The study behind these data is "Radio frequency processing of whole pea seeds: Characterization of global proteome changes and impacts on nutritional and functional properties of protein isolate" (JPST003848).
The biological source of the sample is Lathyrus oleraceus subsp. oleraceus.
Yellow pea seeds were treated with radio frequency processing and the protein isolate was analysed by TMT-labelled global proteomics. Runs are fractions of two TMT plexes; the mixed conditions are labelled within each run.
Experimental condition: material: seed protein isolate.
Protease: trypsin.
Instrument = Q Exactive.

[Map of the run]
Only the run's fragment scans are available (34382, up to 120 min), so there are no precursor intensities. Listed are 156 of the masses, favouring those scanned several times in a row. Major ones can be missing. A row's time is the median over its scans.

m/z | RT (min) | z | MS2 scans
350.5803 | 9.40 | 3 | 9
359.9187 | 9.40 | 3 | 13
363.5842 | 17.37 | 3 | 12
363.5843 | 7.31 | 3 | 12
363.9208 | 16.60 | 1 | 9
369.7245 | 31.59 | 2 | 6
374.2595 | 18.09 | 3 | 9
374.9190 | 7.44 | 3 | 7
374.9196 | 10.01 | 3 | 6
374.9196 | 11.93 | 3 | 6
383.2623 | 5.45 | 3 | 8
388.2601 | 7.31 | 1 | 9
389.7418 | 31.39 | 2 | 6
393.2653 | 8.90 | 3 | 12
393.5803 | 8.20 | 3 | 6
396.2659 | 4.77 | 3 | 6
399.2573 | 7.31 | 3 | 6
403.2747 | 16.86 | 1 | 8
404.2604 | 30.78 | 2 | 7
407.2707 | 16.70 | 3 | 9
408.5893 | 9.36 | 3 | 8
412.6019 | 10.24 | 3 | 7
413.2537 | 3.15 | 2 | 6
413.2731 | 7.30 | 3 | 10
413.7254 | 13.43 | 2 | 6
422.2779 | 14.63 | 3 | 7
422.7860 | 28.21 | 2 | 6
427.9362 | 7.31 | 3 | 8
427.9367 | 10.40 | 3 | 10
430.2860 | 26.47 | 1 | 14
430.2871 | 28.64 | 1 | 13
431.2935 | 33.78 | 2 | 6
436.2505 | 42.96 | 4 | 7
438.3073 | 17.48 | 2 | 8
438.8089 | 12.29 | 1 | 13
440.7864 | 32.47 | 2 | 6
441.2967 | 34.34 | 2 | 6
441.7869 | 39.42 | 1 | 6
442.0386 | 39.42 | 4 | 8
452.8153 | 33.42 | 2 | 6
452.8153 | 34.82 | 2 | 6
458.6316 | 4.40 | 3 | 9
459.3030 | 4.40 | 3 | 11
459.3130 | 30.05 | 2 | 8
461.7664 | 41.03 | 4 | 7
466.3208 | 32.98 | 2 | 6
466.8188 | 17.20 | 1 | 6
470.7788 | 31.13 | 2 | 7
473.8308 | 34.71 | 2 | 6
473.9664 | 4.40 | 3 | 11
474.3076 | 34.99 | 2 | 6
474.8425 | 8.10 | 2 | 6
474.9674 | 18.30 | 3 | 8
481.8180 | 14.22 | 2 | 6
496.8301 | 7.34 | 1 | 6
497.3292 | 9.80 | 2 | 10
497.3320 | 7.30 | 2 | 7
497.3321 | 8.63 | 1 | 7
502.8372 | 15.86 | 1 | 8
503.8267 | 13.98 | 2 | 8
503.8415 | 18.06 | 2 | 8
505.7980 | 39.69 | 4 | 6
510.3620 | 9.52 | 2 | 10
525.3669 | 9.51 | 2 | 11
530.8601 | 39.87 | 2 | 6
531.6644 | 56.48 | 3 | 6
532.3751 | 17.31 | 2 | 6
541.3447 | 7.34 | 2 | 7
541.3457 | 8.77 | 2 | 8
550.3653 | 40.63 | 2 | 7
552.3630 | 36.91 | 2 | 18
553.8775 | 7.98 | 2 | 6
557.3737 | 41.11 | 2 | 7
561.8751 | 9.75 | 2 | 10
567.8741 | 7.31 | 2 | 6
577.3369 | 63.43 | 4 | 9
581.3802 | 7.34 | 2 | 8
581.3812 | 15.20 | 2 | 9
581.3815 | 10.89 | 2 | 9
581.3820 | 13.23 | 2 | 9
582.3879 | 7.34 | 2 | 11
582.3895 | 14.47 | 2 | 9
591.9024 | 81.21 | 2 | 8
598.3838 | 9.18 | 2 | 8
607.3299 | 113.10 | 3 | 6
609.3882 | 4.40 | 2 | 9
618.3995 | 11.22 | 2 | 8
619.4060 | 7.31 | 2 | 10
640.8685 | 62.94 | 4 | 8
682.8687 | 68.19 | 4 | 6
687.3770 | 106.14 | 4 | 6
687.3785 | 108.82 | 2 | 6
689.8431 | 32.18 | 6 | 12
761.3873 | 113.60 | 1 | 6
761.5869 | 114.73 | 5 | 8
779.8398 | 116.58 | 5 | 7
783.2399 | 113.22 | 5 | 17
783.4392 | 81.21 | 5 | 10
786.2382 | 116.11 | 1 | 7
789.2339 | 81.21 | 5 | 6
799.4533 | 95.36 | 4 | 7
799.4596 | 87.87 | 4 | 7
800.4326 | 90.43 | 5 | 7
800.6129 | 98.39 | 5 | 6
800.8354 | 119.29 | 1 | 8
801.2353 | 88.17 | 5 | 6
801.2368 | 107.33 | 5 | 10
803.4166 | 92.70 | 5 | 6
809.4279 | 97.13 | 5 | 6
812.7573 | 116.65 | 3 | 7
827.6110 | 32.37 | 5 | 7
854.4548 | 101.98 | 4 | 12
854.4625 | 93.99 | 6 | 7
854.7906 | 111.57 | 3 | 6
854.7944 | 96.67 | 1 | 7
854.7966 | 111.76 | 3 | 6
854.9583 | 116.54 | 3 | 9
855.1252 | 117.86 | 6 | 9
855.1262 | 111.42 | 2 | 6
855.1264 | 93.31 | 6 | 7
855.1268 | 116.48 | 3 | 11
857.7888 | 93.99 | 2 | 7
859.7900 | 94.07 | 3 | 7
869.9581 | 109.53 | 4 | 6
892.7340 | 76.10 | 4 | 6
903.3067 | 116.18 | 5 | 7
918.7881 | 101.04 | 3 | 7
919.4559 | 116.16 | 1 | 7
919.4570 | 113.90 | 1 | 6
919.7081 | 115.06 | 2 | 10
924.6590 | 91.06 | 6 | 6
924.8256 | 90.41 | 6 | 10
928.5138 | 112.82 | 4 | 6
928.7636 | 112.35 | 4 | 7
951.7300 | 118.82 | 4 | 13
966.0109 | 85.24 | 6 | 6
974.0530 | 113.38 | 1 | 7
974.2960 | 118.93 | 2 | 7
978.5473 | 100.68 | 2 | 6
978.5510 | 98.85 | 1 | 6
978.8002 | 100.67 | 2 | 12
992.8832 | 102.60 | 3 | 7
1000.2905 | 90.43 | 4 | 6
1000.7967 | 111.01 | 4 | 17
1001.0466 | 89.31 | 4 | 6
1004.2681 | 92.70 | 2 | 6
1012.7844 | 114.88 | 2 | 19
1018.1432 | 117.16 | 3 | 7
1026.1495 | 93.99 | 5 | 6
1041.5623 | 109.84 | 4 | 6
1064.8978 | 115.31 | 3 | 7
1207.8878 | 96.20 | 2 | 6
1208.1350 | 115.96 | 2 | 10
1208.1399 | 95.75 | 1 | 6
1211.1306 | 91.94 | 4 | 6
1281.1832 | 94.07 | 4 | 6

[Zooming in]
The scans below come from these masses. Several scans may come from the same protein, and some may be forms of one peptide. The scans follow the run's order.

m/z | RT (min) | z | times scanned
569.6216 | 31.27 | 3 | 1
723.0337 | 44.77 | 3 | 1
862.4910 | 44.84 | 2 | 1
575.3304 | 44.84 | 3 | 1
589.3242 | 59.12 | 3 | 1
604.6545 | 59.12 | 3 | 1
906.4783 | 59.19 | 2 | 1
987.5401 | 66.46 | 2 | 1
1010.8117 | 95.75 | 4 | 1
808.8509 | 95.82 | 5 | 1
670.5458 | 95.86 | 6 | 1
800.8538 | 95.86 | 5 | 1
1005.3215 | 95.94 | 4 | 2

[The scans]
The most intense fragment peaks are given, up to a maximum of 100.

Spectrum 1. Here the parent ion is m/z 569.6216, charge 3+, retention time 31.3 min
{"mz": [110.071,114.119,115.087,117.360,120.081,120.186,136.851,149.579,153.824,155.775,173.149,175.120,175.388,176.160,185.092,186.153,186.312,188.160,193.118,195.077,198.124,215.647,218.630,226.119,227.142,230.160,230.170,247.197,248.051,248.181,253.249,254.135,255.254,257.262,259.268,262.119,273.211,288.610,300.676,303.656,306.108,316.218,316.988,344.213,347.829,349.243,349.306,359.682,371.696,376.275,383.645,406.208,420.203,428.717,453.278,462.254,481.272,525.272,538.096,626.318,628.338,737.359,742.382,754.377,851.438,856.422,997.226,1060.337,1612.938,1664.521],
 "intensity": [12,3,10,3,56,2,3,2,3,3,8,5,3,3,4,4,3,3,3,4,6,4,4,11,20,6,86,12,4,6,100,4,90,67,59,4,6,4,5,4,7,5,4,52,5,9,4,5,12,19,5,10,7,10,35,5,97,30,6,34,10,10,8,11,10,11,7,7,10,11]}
Proposed peptides:
1. [+229.1629]-NHFNNPQTC[+45.9877]K[+229.1629] | 0.90
Peak labels: 110.071 immonium H | 120.081 immonium F | 230.170 tag ion | 316.218 a1 | 344.213 b1 | 371.696 b4 2+ | 376.275 y1 | 420.203 b5-NH3 2+ | 428.717 b5 2+ | 453.278 a2 | 481.272 b2 | 525.272 y2 | 626.318 y3 | 628.338 b3 | 737.359 y4-NH3 | 742.382 b4 | 754.377 y4 | 851.438 y5 | 856.422 b5

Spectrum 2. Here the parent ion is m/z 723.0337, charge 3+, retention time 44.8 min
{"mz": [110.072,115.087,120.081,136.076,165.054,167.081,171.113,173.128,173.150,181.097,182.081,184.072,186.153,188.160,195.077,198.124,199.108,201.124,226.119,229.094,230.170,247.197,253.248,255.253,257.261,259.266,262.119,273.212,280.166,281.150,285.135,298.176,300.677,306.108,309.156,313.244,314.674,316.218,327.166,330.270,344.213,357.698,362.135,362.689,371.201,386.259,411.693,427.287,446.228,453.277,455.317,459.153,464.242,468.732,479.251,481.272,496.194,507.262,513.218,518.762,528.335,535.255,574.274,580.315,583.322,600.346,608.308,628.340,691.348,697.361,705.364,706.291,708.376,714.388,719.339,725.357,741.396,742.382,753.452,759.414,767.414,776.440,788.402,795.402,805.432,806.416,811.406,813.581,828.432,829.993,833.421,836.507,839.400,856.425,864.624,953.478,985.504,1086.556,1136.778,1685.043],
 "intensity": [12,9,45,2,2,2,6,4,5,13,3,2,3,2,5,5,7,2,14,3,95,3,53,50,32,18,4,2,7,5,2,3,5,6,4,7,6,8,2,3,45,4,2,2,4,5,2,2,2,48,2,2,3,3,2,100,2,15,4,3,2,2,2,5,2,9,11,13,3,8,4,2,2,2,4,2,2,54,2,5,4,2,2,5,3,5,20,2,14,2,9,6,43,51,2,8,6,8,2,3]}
Compared with scan 1, this peptide measures about 460.24 Da heavier. Shared peaks include scan 1's b1, b2, b3, b4 and b5. Shifted by that mass: that scan's y1 to 836.507 (y5 here), y2 to 985.504 (y6 here), y3 to 1086.556 (y7 here).
Proposed peptides:
1. [+229.1629]-NHFNNPQTC[+45.9877]K[+229.1629]PTVY | 0.90
Peak labels: 110.072 immonium H | 120.081 immonium F | 136.076 immonium Y | 171.113 int PT-CO | 173.128 int TV-CO | 181.097 int PT-H2O | 182.081 y1 | 198.124 int PQ-CO | 199.108 int PT | 201.124 int TV | 226.119 int PQ | 229.094 int NN | 230.170 tag ion | 262.119 int FN | 280.166 int PTV-H2O | 281.150 y2 | 285.135 int HF | 298.176 int PTV | 309.156 int PQT-H2O | 314.674 b3 2+ | 316.218 a1 | 327.166 int PQT | 344.213 b1 | 362.689 b4-H2O 2+ | 453.277 a2 | 455.317 int K[+229.1629]P | 464.242 b2-NH3 | 468.732 b6-NH3 2+ | 479.251 y4 | 481.272 b2 | 507.262 int C[+45.9877]K[+229.1629] | 513.218 int HFNN | 600.346 a3 | 608.308 int TC[+45.9877]K[+229.1629] | 628.340 b3 | 705.364 int TC[+45.9877]K[+229.1629]P | 714.388 a4 | 725.357 b4-NH3 | 742.382 b4 | 828.432 a5 | 833.421 int PQTC[+45.9877]K[+229.1629] | 836.507 y5 | 839.400 b5-NH3 | 856.425 b5 | 953.478 b6 | 985.504 y6 | 1086.556 y7

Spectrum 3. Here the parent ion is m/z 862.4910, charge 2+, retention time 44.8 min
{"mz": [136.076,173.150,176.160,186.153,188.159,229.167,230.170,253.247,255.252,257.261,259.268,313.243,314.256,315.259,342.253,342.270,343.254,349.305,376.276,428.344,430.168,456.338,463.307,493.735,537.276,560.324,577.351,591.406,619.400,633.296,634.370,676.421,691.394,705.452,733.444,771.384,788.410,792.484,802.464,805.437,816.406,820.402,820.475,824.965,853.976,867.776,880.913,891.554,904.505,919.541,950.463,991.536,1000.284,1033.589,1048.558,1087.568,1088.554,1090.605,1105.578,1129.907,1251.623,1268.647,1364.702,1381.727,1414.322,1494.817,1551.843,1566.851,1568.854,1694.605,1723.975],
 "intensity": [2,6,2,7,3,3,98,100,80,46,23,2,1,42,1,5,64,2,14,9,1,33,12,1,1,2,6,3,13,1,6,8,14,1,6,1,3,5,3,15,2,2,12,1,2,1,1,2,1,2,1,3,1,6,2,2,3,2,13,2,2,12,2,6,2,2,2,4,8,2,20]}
Proposed peptides:
1. (tmt)-IIYGGSVNGGNSK(tmt) | 0.99
Peak labels: 136.076 immonium Y | 230.170 tag ion | 315.259 a1 | 343.254 b1 | 376.276 y1 | 428.344 a2 | 456.338 b2 | 463.307 y2 | 560.324 y3-NH3 | 577.351 y3 | 591.406 a3 | 619.400 b3 | 634.370 y4 | 676.421 b4 | 691.394 y5 | 705.452 a5 | 733.444 b5 | 788.410 y6-NH3 | 792.484 a6 | 802.464 b6-H2O | 805.437 y6 | 820.475 b6 | 853.976 precursor-NH3 2+ | 891.554 a7 | 904.505 y7 | 919.541 b7 | 991.536 y8 | 1033.589 b8 | 1048.558 y9 | 1087.568 y10-H2O | 1088.554 y10-NH3 | 1090.605 b9 | 1105.578 y10 | 1251.623 y11-NH3 | 1268.647 y11 | 1364.702 y12-NH3 | 1381.727 y12 | 1723.975 precursor

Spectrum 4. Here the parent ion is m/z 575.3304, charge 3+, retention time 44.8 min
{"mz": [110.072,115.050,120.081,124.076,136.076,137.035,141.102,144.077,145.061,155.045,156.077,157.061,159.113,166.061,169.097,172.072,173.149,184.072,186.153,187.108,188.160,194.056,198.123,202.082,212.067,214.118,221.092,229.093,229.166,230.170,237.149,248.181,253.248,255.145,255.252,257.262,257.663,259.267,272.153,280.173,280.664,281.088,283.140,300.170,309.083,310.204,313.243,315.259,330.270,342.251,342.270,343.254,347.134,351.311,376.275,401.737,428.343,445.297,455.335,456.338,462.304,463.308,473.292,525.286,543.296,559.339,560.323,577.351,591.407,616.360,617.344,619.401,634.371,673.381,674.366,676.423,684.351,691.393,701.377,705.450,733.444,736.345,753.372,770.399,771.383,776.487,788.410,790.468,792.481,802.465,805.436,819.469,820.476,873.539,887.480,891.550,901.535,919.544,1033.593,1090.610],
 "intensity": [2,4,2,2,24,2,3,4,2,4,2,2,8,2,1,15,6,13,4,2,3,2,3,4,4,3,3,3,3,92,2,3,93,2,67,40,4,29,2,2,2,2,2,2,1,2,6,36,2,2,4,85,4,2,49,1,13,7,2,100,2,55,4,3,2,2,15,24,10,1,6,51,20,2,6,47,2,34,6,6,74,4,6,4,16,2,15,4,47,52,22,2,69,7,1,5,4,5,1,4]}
The same neutral mass as scan 3, in a different charge state and at about the same time. Shared peaks include scan 3's b8, b9, y1, y2, y3, y4, y5 and y6.
Proposed peptides:
1. (tmt)-IIYGGSVNGGNSK(tmt) | 0.99
Peak labels: 115.050 int GG | 136.076 immonium Y | 144.077 int NG-CO | 145.061 int GS | 159.113 int SV-CO | 169.097 int SV-H2O | 172.072 int NG | 184.072 int NS-H2O | 187.108 int SV | 202.082 int NS | 214.118 int VN | 221.092 int YG | 229.093 int NGG | 230.170 tag ion | 280.173 y3-H2O 2+ | 280.664 y3-NH3 2+ | 315.259 a1 | 343.254 b1 | 376.275 y1 | 428.343 a2 | 445.297 y2-H2O | 456.338 b2 | 463.308 y2 | 559.339 y3-H2O | 560.323 y3-NH3 | 577.351 y3 | 591.407 a3 | 616.360 y4-H2O | 617.344 y4-NH3 | 619.401 b3 | 634.371 y4 | 673.381 y5-H2O | 674.366 y5-NH3 | 676.423 b4 | 691.393 y5 | 705.450 a5 | 733.444 b5 | 788.410 y6-NH3 | 792.481 a6 | 802.465 b6-H2O | 805.436 y6 | 820.476 b6 | 887.480 y7-NH3 | 891.550 a7 | 901.535 b7-H2O | 919.544 b7 | 1033.593 b8 | 1090.610 b9

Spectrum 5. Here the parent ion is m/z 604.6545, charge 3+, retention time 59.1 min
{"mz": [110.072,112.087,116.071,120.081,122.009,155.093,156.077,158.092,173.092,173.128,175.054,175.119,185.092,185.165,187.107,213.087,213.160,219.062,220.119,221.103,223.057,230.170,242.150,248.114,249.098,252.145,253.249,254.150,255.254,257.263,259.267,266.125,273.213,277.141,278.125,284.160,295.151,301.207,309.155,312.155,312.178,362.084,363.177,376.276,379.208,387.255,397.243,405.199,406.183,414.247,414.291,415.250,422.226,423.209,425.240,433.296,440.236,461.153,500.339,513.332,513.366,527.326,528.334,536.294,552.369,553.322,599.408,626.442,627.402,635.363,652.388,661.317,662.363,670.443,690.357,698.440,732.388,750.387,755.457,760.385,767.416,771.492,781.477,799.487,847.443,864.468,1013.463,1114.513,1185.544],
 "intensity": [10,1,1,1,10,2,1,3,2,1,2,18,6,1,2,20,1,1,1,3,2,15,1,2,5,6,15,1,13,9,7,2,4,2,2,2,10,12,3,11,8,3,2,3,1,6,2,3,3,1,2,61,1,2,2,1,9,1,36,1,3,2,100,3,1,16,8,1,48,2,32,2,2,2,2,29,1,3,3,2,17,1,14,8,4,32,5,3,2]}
Proposed peptides:
1. [+229.1629]-ANLVATC[+45.9877]PDVLQHR | 0.90
Peak labels: 110.072 immonium H | 112.087 immonium R-NH3 | 158.092 y1-NH3 | 173.092 int AT | 175.119 y1 | 185.092 int PD-CO | 185.165 int LV-CO | 213.087 int PD | 213.160 int LV | 230.170 tag ion | 242.150 int LQ | 266.125 int QH | 273.213 a1 | 295.151 y2-NH3 | 301.207 b1 | 312.155 int PDV | 312.178 y2 | 362.084 int C[+45.9877]PD | 379.208 int LQH | 387.255 a2 | 397.243 b2-H2O | 415.250 b2 | 422.226 y3-H2O | 423.209 y3-NH3 | 425.240 int PDVL | 440.236 y3 | 461.153 int C[+45.9877]PDV | 500.339 a3 | 528.334 b3 | 536.294 y4-NH3 | 553.322 y4 | 599.408 a4 | 627.402 b4 | 635.363 y5-NH3 | 652.388 y5 | 670.443 a5 | 690.357 int PDVLQH | 698.440 b5 | 750.387 y6-NH3 | 767.416 y6 | 771.492 a6 | 781.477 b6-H2O | 799.487 b6 | 847.443 y7-NH3 | 864.468 y7 | 1013.463 y8 | 1114.513 y9 | 1185.544 y10

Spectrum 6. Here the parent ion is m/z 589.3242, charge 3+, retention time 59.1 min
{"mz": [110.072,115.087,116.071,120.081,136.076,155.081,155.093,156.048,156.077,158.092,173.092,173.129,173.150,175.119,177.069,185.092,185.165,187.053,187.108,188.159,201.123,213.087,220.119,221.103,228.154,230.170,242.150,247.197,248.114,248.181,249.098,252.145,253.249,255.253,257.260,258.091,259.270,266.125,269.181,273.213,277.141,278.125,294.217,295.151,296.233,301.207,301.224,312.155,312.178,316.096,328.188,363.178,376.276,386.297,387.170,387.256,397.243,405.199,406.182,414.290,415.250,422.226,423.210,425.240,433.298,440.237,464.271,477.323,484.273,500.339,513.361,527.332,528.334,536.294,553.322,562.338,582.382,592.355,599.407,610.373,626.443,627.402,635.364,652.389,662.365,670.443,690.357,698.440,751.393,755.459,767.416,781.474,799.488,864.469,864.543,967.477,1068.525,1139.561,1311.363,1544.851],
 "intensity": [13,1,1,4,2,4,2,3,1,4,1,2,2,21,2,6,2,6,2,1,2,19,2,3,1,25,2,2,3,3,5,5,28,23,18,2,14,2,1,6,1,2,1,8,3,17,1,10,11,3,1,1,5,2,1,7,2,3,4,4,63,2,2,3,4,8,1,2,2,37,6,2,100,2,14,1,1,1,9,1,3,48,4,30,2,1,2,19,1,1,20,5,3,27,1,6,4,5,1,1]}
Relative to scan 5, the neutral mass is about 45.99 Da lighter. Shared peaks include scan 5's b6, y1, y2, y3, y4, y5, y6 and y7. Moved by the same mass: that scan's y8 to 967.477, y9 to 1068.525, y10 to 1139.561.
Proposed peptides:
1. [+229.1629]-ANLVATCPDVLQHR | 0.90
Peak labels: 110.072 immonium H | 155.081 int AT-H2O | 158.092 y1-NH3 | 173.092 int AT | 175.119 y1 | 185.092 int PD-CO | 213.087 int PD | 230.170 tag ion | 242.150 int LQ | 266.125 int QH | 273.213 a1 | 295.151 y2-NH3 | 301.207 b1 | 312.155 int PDV | 312.178 y2 | 316.096 int CPD | 328.188 int DVL | 387.256 a2 | 397.243 b2-H2O | 415.250 b2 | 422.226 y3-H2O | 423.210 y3-NH3 | 425.240 int PDVL | 440.237 y3 | 500.339 a3 | 528.334 b3 | 536.294 y4-NH3 | 553.322 y4 | 599.407 a4 | 610.373 b4-NH3 | 627.402 b4 | 635.364 y5-NH3 | 652.389 y5 | 670.443 a5 | 690.357 int PDVLQH | 698.440 b5 | 767.416 y6 | 781.474 b6-H2O | 799.488 b6 | 864.469 y7 | 967.477 y8 | 1068.525 y9 | 1139.561 y10

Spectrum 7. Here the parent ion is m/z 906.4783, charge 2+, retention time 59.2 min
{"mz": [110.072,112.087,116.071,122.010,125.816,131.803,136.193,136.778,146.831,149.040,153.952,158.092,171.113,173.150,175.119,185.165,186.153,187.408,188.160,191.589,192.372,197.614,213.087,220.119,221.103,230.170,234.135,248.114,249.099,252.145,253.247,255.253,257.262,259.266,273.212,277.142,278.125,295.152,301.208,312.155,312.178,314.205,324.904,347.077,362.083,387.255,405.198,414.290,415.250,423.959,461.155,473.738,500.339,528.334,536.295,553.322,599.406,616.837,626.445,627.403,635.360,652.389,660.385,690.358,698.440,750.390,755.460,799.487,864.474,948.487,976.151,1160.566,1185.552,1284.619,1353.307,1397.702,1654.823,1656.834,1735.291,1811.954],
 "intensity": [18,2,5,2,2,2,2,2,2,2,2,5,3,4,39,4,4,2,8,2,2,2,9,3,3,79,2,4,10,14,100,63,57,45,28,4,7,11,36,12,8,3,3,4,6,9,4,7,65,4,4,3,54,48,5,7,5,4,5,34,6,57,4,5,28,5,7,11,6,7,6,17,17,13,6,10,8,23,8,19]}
Same neutral mass as scan 5, in a different charge state and at about the same time. Shared peaks include that scan's b5, b6, y1, y2, y4, y5, y7 and y10.
Proposed peptides:
1. [+229.1629]-ANLVATC[+45.9877]PDVLQHR | 0.90
Peak labels: 110.072 immonium H | 112.087 immonium R-NH3 | 158.092 y1-NH3 | 171.113 int VA | 175.119 y1 | 213.087 int PD | 230.170 tag ion | 273.212 a1 | 295.152 y2-NH3 | 301.208 b1 | 312.155 int PDV | 312.178 y2 | 362.083 int C[+45.9877]PD | 387.255 a2 | 415.250 b2 | 461.155 int C[+45.9877]PDV | 500.339 a3 | 528.334 b3 | 536.295 y4-NH3 | 553.322 y4 | 599.406 a4 | 627.403 b4 | 635.360 y5-NH3 | 652.389 y5 | 690.358 int PDVLQH | 698.440 b5 | 750.390 y6-NH3 | 799.487 b6 | 864.474 y7 | 948.487 b7 | 1160.566 b9 | 1185.552 y10 | 1284.619 y11 | 1397.702 y12 | 1811.954 precursor

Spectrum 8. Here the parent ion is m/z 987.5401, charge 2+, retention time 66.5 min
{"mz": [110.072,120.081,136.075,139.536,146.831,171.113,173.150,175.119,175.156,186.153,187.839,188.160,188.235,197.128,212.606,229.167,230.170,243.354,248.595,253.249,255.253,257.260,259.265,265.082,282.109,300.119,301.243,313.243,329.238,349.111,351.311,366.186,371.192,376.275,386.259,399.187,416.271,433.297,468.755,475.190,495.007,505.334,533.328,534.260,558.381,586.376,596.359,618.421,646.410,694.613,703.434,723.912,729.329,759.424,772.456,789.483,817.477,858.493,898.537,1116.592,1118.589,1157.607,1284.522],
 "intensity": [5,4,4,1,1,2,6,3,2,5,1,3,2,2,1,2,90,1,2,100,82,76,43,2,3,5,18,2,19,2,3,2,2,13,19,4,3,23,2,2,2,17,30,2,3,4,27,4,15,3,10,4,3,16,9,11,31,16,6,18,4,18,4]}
Proposed peptides:
1. (tmt)-VGFLGNPSDVYYGK(tmt) | 0.99
Peak labels: 120.081 immonium F | 136.075 immonium Y | 230.170 tag ion | 282.109 int PSD-H2O | 300.119 int PSD | 301.243 a1 | 329.238 b1 | 376.275 y1 | 386.259 b2 | 399.187 int PSDV | 416.271 y2-NH3 | 433.297 y2 | 505.334 a3 | 533.328 b3 | 596.359 y3 | 618.421 a4 | 646.410 b4 | 703.434 b5 | 759.424 y4 | 789.483 a6 | 817.477 b6 | 858.493 y5 | 1116.592 b9 | 1157.607 y8

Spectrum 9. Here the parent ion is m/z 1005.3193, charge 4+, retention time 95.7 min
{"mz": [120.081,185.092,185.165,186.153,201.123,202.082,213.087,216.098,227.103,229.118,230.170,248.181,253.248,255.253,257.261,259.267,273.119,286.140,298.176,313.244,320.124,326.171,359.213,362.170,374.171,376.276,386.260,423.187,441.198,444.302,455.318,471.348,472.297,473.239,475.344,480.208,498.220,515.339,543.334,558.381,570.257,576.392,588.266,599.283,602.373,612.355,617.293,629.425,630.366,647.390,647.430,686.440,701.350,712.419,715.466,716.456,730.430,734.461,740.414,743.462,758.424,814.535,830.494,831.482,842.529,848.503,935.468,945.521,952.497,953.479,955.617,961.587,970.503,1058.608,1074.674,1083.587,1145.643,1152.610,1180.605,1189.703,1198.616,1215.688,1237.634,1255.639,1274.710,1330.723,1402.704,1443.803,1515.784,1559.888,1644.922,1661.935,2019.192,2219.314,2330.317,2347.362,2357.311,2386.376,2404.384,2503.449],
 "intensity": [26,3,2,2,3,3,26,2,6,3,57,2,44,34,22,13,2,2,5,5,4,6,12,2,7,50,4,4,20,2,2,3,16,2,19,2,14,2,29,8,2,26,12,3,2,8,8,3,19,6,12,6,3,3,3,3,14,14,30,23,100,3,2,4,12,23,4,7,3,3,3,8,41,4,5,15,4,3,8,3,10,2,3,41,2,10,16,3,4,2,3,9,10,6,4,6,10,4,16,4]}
Proposed peptides:
1. (tmt)-ELASQPDIDGFLVGGASLK(tmt)PEFVDIINSATVK(tmt) | 0.99
Peak labels: 120.081 immonium F | 185.092 int PD-CO | 201.123 int SL | 202.082 int NS | 213.087 int PD | 216.098 int SQ | 227.103 int PE | 229.118 int DI | 230.170 tag ion | 273.119 int NSA | 286.140 int IDG | 320.124 int DGF | 326.171 int PDI | 359.213 b1 | 362.170 int FVD | 374.171 int PEF | 376.276 y1 | 441.198 int PDID | 444.302 a2 | 455.318 int K(tmt)P | 471.348 int LK(tmt) | 472.297 b2 | 473.239 int PEFV | 475.344 y2 | 498.220 int PDIDG | 515.339 a3 | 543.334 b3 | 558.381 y3-H2O | 576.392 y3 | 588.266 int PEFVD | 602.373 a4 | 612.355 b4-H2O | 630.366 b4 | 647.430 y4 | 701.350 int PEFVDI | 716.456 y5-H2O | 730.430 a5 | 734.461 y5 | 740.414 b5-H2O | 758.424 b5 | 830.494 y6-H2O | 848.503 y6 | 952.497 b7-H2O | 953.479 b7-NH3 | 961.587 y7 | 970.503 b7 | 1074.674 y8 | 1083.587 b8 | 1180.605 b9-H2O | 1189.703 y9 | 1198.616 b9 | 1237.634 b10-H2O | 1255.639 b10 | 1402.704 b11 | 1515.784 b12 | 1661.935 y13 | 2019.192 y14 | 2219.314 y16 | 2330.317 y18-NH3 | 2347.362 y18 | 2357.311 b19 | 2386.376 y19-H2O | 2404.384 y19 | 2503.449 y20

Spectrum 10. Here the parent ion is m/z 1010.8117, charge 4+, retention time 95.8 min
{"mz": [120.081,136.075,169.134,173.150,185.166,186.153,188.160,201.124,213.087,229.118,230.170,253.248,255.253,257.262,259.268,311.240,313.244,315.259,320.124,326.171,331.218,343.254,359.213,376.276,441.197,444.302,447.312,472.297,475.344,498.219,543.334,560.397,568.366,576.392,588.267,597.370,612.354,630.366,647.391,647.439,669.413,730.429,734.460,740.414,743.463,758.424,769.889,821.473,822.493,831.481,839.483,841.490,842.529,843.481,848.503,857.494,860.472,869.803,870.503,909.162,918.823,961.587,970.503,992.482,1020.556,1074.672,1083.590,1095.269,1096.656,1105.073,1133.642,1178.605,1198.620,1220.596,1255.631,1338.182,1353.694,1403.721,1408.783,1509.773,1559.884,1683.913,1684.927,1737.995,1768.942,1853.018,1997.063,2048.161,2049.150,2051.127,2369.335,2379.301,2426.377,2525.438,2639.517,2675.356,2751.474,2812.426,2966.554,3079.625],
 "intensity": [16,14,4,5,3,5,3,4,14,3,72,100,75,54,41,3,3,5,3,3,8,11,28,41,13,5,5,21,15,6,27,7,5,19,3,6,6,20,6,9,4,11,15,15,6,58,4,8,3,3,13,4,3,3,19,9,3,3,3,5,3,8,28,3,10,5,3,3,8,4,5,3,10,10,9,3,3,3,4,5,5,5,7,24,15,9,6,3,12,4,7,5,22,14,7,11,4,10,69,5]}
Relative to scan 9, this peptide measures about 21.97 Da heavier. Shared peaks include scan 9's b10, y1, y2, y3, y5, y6, y7 and y8. Moved by the same mass: that scan's y13 to 1683.913, y18 to 2369.335, y19 to 2426.377, y20 to 2525.438.
Proposed peptides:
1. (tmt)-ELASQPDIDGFLVGGASLK(tmt)PEFVDIINSATVK(tmt) and a sodium ion in place of a proton (+21.982 Da), position not fixed by the fragments | 0.90
Peak labels: 120.081 immonium F | 201.124 int SL | 213.087 int PD | 229.118 int DI | 230.170 tag ion | 320.124 int DGF | 326.171 int PDI | 331.218 a1 | 359.213 b1 | 376.276 y1 | 441.197 int PDID | 444.302 a2 | 472.297 b2 | 475.344 y2 | 498.219 int PDIDG | 543.334 b3 | 576.392 y3 | 612.354 b4-H2O | 630.366 b4 | 730.429 a5 | 734.460 y5 | 740.414 b5-H2O | 758.424 b5 | 831.481 y6-NH3 | 848.503 y6 | 961.587 y7 | 970.503 b7 | 1074.672 y8 | 1083.590 b8 | 1198.620 b9 | 1255.631 b10 | 1683.913 y13 | 1684.927 y13 M+1 | 2369.335 y18 | 2426.377 y19 | 2525.438 y20 | 2966.554 b24 | 3079.625 b25

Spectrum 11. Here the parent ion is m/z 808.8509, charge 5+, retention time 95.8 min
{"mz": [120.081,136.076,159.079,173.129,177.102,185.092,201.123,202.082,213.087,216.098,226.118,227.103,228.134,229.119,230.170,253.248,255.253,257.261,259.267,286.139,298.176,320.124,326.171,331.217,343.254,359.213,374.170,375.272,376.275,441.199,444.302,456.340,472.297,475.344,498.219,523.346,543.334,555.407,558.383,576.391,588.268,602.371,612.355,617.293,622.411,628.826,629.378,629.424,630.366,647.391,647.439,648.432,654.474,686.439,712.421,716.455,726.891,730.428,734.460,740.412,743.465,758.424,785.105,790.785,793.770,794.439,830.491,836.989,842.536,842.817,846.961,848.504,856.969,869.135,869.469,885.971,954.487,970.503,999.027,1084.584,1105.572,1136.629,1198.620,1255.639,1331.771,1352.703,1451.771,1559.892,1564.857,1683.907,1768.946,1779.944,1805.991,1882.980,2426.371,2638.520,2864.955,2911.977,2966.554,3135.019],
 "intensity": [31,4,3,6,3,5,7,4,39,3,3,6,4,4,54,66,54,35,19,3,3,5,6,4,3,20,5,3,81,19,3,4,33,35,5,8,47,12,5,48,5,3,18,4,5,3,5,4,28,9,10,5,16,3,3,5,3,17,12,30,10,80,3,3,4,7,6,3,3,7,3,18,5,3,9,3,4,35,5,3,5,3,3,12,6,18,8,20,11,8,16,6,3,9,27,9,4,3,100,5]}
The same neutral mass as scan 10, at another charge and at about the same time. A modification may sit on another residue here, which would move the fragments between the two sites. The peaks in common include scan 10's b24, y1, y2, y3, y5, y6, y13 and y19.
Proposed peptides:
1. (tmt)-ELASQPDIDGFLVGGASLK(tmt)PEFVDIINSATVK(tmt), carrying a sodium ion in place of a proton (+21.982 Da) at an undetermined site | 0.90
Peak labels: 120.081 immonium F | 173.129 int SL-CO | 185.092 int PD-CO | 201.123 int SL | 202.082 int NS | 213.087 int PD | 216.098 int SQ | 226.118 int QP | 228.134 int IN | 229.119 int DI | 230.170 tag ion | 286.139 int IDG | 320.124 int DGF | 326.171 int PDI | 331.217 a1 | 359.213 b1 | 374.170 int NSAT | 376.275 y1 | 441.199 int PDID | 444.302 a2 | 472.297 b2 | 475.344 y2 | 498.219 int PDIDG | 543.334 b3 | 558.383 y3-H2O | 576.391 y3 | 602.371 a4 | 612.355 b4-H2O | 629.424 y4-H2O | 630.366 b4 | 716.455 y5-H2O | 730.428 a5 | 734.460 y5 | 740.412 b5-H2O | 758.424 b5 | 830.491 y6-H2O | 848.504 y6 | 970.503 b7 | 1198.620 b9 | 1255.639 b10 | 1683.907 y13 | 2426.371 y19 | 2638.520 y21 | 2966.554 b24

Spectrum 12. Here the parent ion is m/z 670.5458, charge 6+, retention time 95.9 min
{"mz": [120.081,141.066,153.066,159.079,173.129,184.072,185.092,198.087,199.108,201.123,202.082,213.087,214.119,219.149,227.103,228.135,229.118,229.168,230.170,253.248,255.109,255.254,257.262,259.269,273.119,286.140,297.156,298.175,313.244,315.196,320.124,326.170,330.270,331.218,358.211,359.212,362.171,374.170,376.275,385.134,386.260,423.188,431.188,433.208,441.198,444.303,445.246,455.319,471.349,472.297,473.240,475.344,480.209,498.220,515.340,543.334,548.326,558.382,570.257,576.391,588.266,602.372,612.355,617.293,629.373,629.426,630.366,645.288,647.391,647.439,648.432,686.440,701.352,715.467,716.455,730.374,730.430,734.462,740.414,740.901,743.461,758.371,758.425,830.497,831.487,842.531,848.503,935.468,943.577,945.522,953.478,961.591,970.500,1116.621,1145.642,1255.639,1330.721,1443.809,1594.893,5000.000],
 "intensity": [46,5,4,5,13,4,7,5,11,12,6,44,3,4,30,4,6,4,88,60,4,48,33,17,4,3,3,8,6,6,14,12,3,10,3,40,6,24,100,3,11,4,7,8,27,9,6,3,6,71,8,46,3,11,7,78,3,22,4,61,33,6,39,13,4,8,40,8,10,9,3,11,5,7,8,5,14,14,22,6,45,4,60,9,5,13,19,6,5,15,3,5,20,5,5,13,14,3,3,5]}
The same neutral mass as scan 9, in a different charge state and at about the same time. The peaks in common include scan 9's b7, b10, y1, y2, y3, y5, y6 and y7.
Proposed peptides:
1. (tmt)-ELASQPDIDGFLVGGASLK(tmt)PEFVDIINSATVK(tmt) | 0.90
Peak labels: 120.081 immonium F | 173.129 int SL-CO | 184.072 int NS-H2O | 185.092 int PD-CO | 199.108 int PE-CO | 201.123 int SL | 202.082 int NS | 213.087 int PD | 214.119 int VGG | 227.103 int PE | 228.135 int IN | 229.118 int DI | 230.170 tag ion | 255.109 int NSA-H2O | 273.119 int NSA | 286.140 int IDG | 320.124 int DGF | 326.170 int PDI | 331.218 a1 | 359.212 b1 | 362.171 int FVD | 374.170 int PEF | 376.275 y1 | 433.208 int IDGF | 441.198 int PDID | 444.303 a2 | 455.319 int K(tmt)P | 471.349 int LK(tmt) | 472.297 b2 | 473.240 int PEFV | 475.344 y2 | 498.220 int PDIDG | 515.340 a3 | 543.334 b3 | 558.382 y3-H2O | 576.391 y3 | 588.266 int PEFVD | 602.372 a4 | 612.355 b4-H2O | 630.366 b4 | 645.288 int PDIDGF | 701.352 int PEFVDI | 716.455 y5-H2O | 730.430 a5 | 734.462 y5 | 740.414 b5-H2O | 758.425 b5 | 830.497 y6-H2O | 848.503 y6 | 943.577 y7-H2O | 953.478 b7-NH3 | 961.591 y7 | 970.500 b7 | 1255.639 b10

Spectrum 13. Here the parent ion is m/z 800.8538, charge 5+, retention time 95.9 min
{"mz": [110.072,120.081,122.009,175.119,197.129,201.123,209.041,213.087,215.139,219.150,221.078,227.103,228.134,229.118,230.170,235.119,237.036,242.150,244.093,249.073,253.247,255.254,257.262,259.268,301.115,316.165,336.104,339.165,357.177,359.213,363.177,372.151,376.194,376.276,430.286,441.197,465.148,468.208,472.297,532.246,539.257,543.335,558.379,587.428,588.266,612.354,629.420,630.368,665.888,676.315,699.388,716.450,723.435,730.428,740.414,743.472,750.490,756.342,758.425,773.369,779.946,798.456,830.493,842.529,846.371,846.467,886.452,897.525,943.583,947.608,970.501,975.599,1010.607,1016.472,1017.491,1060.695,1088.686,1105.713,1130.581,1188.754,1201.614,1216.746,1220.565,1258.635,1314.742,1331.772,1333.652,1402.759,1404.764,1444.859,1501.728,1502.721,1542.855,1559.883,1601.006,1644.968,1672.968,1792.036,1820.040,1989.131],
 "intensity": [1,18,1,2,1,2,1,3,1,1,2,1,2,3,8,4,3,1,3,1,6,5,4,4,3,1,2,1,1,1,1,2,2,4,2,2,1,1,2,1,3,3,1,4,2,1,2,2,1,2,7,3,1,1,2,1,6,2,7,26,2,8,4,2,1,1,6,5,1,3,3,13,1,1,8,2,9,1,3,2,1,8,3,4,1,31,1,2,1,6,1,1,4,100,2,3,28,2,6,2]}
Proposed peptides:
1. (tmt)-ELASQPDIDGFLVGGASLK(tmt)PEFVDIINSAT(-h2o)VK(tmt) | 0.35
Peak labels: 120.081 immonium F | 230.170 tag ion | 359.213 b1 | 376.276 y1 | 472.297 b2 | 543.335 b3 | 558.379 y3 | 612.354 b4-H2O | 629.420 y4 | 630.368 b4 | 716.450 y5 | 730.428 a5 | 740.414 b5-H2O | 758.425 b5 | 830.493 y6 | 943.583 y7 | 970.501 b7

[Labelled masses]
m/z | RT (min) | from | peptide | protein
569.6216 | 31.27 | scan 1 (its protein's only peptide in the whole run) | [+229.1629]-NHFNNPQTC[+45.9877]K[+229.1629] | Thaumatin-like protein (A0A9D4VWB7) (rests on one peptide)
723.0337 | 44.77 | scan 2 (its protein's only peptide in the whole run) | [+229.1629]-NHFNNPQTC[+45.9877]K[+229.1629]PTVY | Thaumatin-like protein (A0A9D4VWB7) (rests on one peptide)
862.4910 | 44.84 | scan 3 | (tmt)-IIYGGSVNGGNSK(tmt) | Triose-phosphate isomerase (A0A9D5ANH2)
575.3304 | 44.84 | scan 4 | (tmt)-IIYGGSVNGGNSK(tmt) | Triose-phosphate isomerase (A0A9D5ANH2)
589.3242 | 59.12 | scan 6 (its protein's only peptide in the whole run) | [+229.1629]-ANLVATCPDVLQHR | Thaumatin-like protein (A0A9D4VWB7) (rests on one peptide)
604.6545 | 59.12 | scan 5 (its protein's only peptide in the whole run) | [+229.1629]-ANLVATC[+45.9877]PDVLQHR | Thaumatin-like protein (A0A9D4VWB7) (rests on one peptide)
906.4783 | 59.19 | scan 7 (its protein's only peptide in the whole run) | [+229.1629]-ANLVATC[+45.9877]PDVLQHR | Thaumatin-like protein (A0A9D4VWB7) (rests on one peptide)
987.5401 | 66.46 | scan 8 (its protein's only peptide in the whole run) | (tmt)-VGFLGNPSDVYYGK(tmt) | Glucuronokinase 1 (A0A9D5BEQ0) (rests on one peptide)
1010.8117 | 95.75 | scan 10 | (tmt)-ELASQPDIDGFLVGGASLK(tmt)PEFVDIINSATVK(tmt) and a sodium ion in place of a proton (+21.982 Da), position not fixed by the fragments | Triose-phosphate isomerase (A0A9D5ANH2)
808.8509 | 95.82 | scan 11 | (tmt)-ELASQPDIDGFLVGGASLK(tmt)PEFVDIINSATVK(tmt) with a sodium ion in place of a proton (+21.982 Da) (unlocalised) | Triose-phosphate isomerase (A0A9D5ANH2)
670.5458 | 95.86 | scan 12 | (tmt)-ELASQPDIDGFLVGGASLK(tmt)PEFVDIINSATVK(tmt) | Triose-phosphate isomerase (A0A9D5ANH2)
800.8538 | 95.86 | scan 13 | (tmt)-ELASQPDIDGFLVGGASLK(tmt)PEFVDIINSAT(-h2o)VK(tmt) (only a guess) | Triose-phosphate isomerase (A0A9D5ANH2), if the peptide is right
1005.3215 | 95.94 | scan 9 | (tmt)-ELASQPDIDGFLVGGASLK(tmt)PEFVDIINSATVK(tmt) | Triose-phosphate isomerase (A0A9D5ANH2)

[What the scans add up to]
- Scans 1, 2, 5, 6 and 7: 3 peptides of Thaumatin-like protein (KIW84_075949, A0A9D4VWB7). These scans cover residues 163-176 and 203-216 of its 253 residues.
- Scans 3, 4, 9, 10, 11 and 12: 2 peptides of Triose-phosphate isomerase (KIW84_057850, A0A9D5ANH2). These scans cover residues 207-251 of its 252 residues. Scan 13 may belong here too.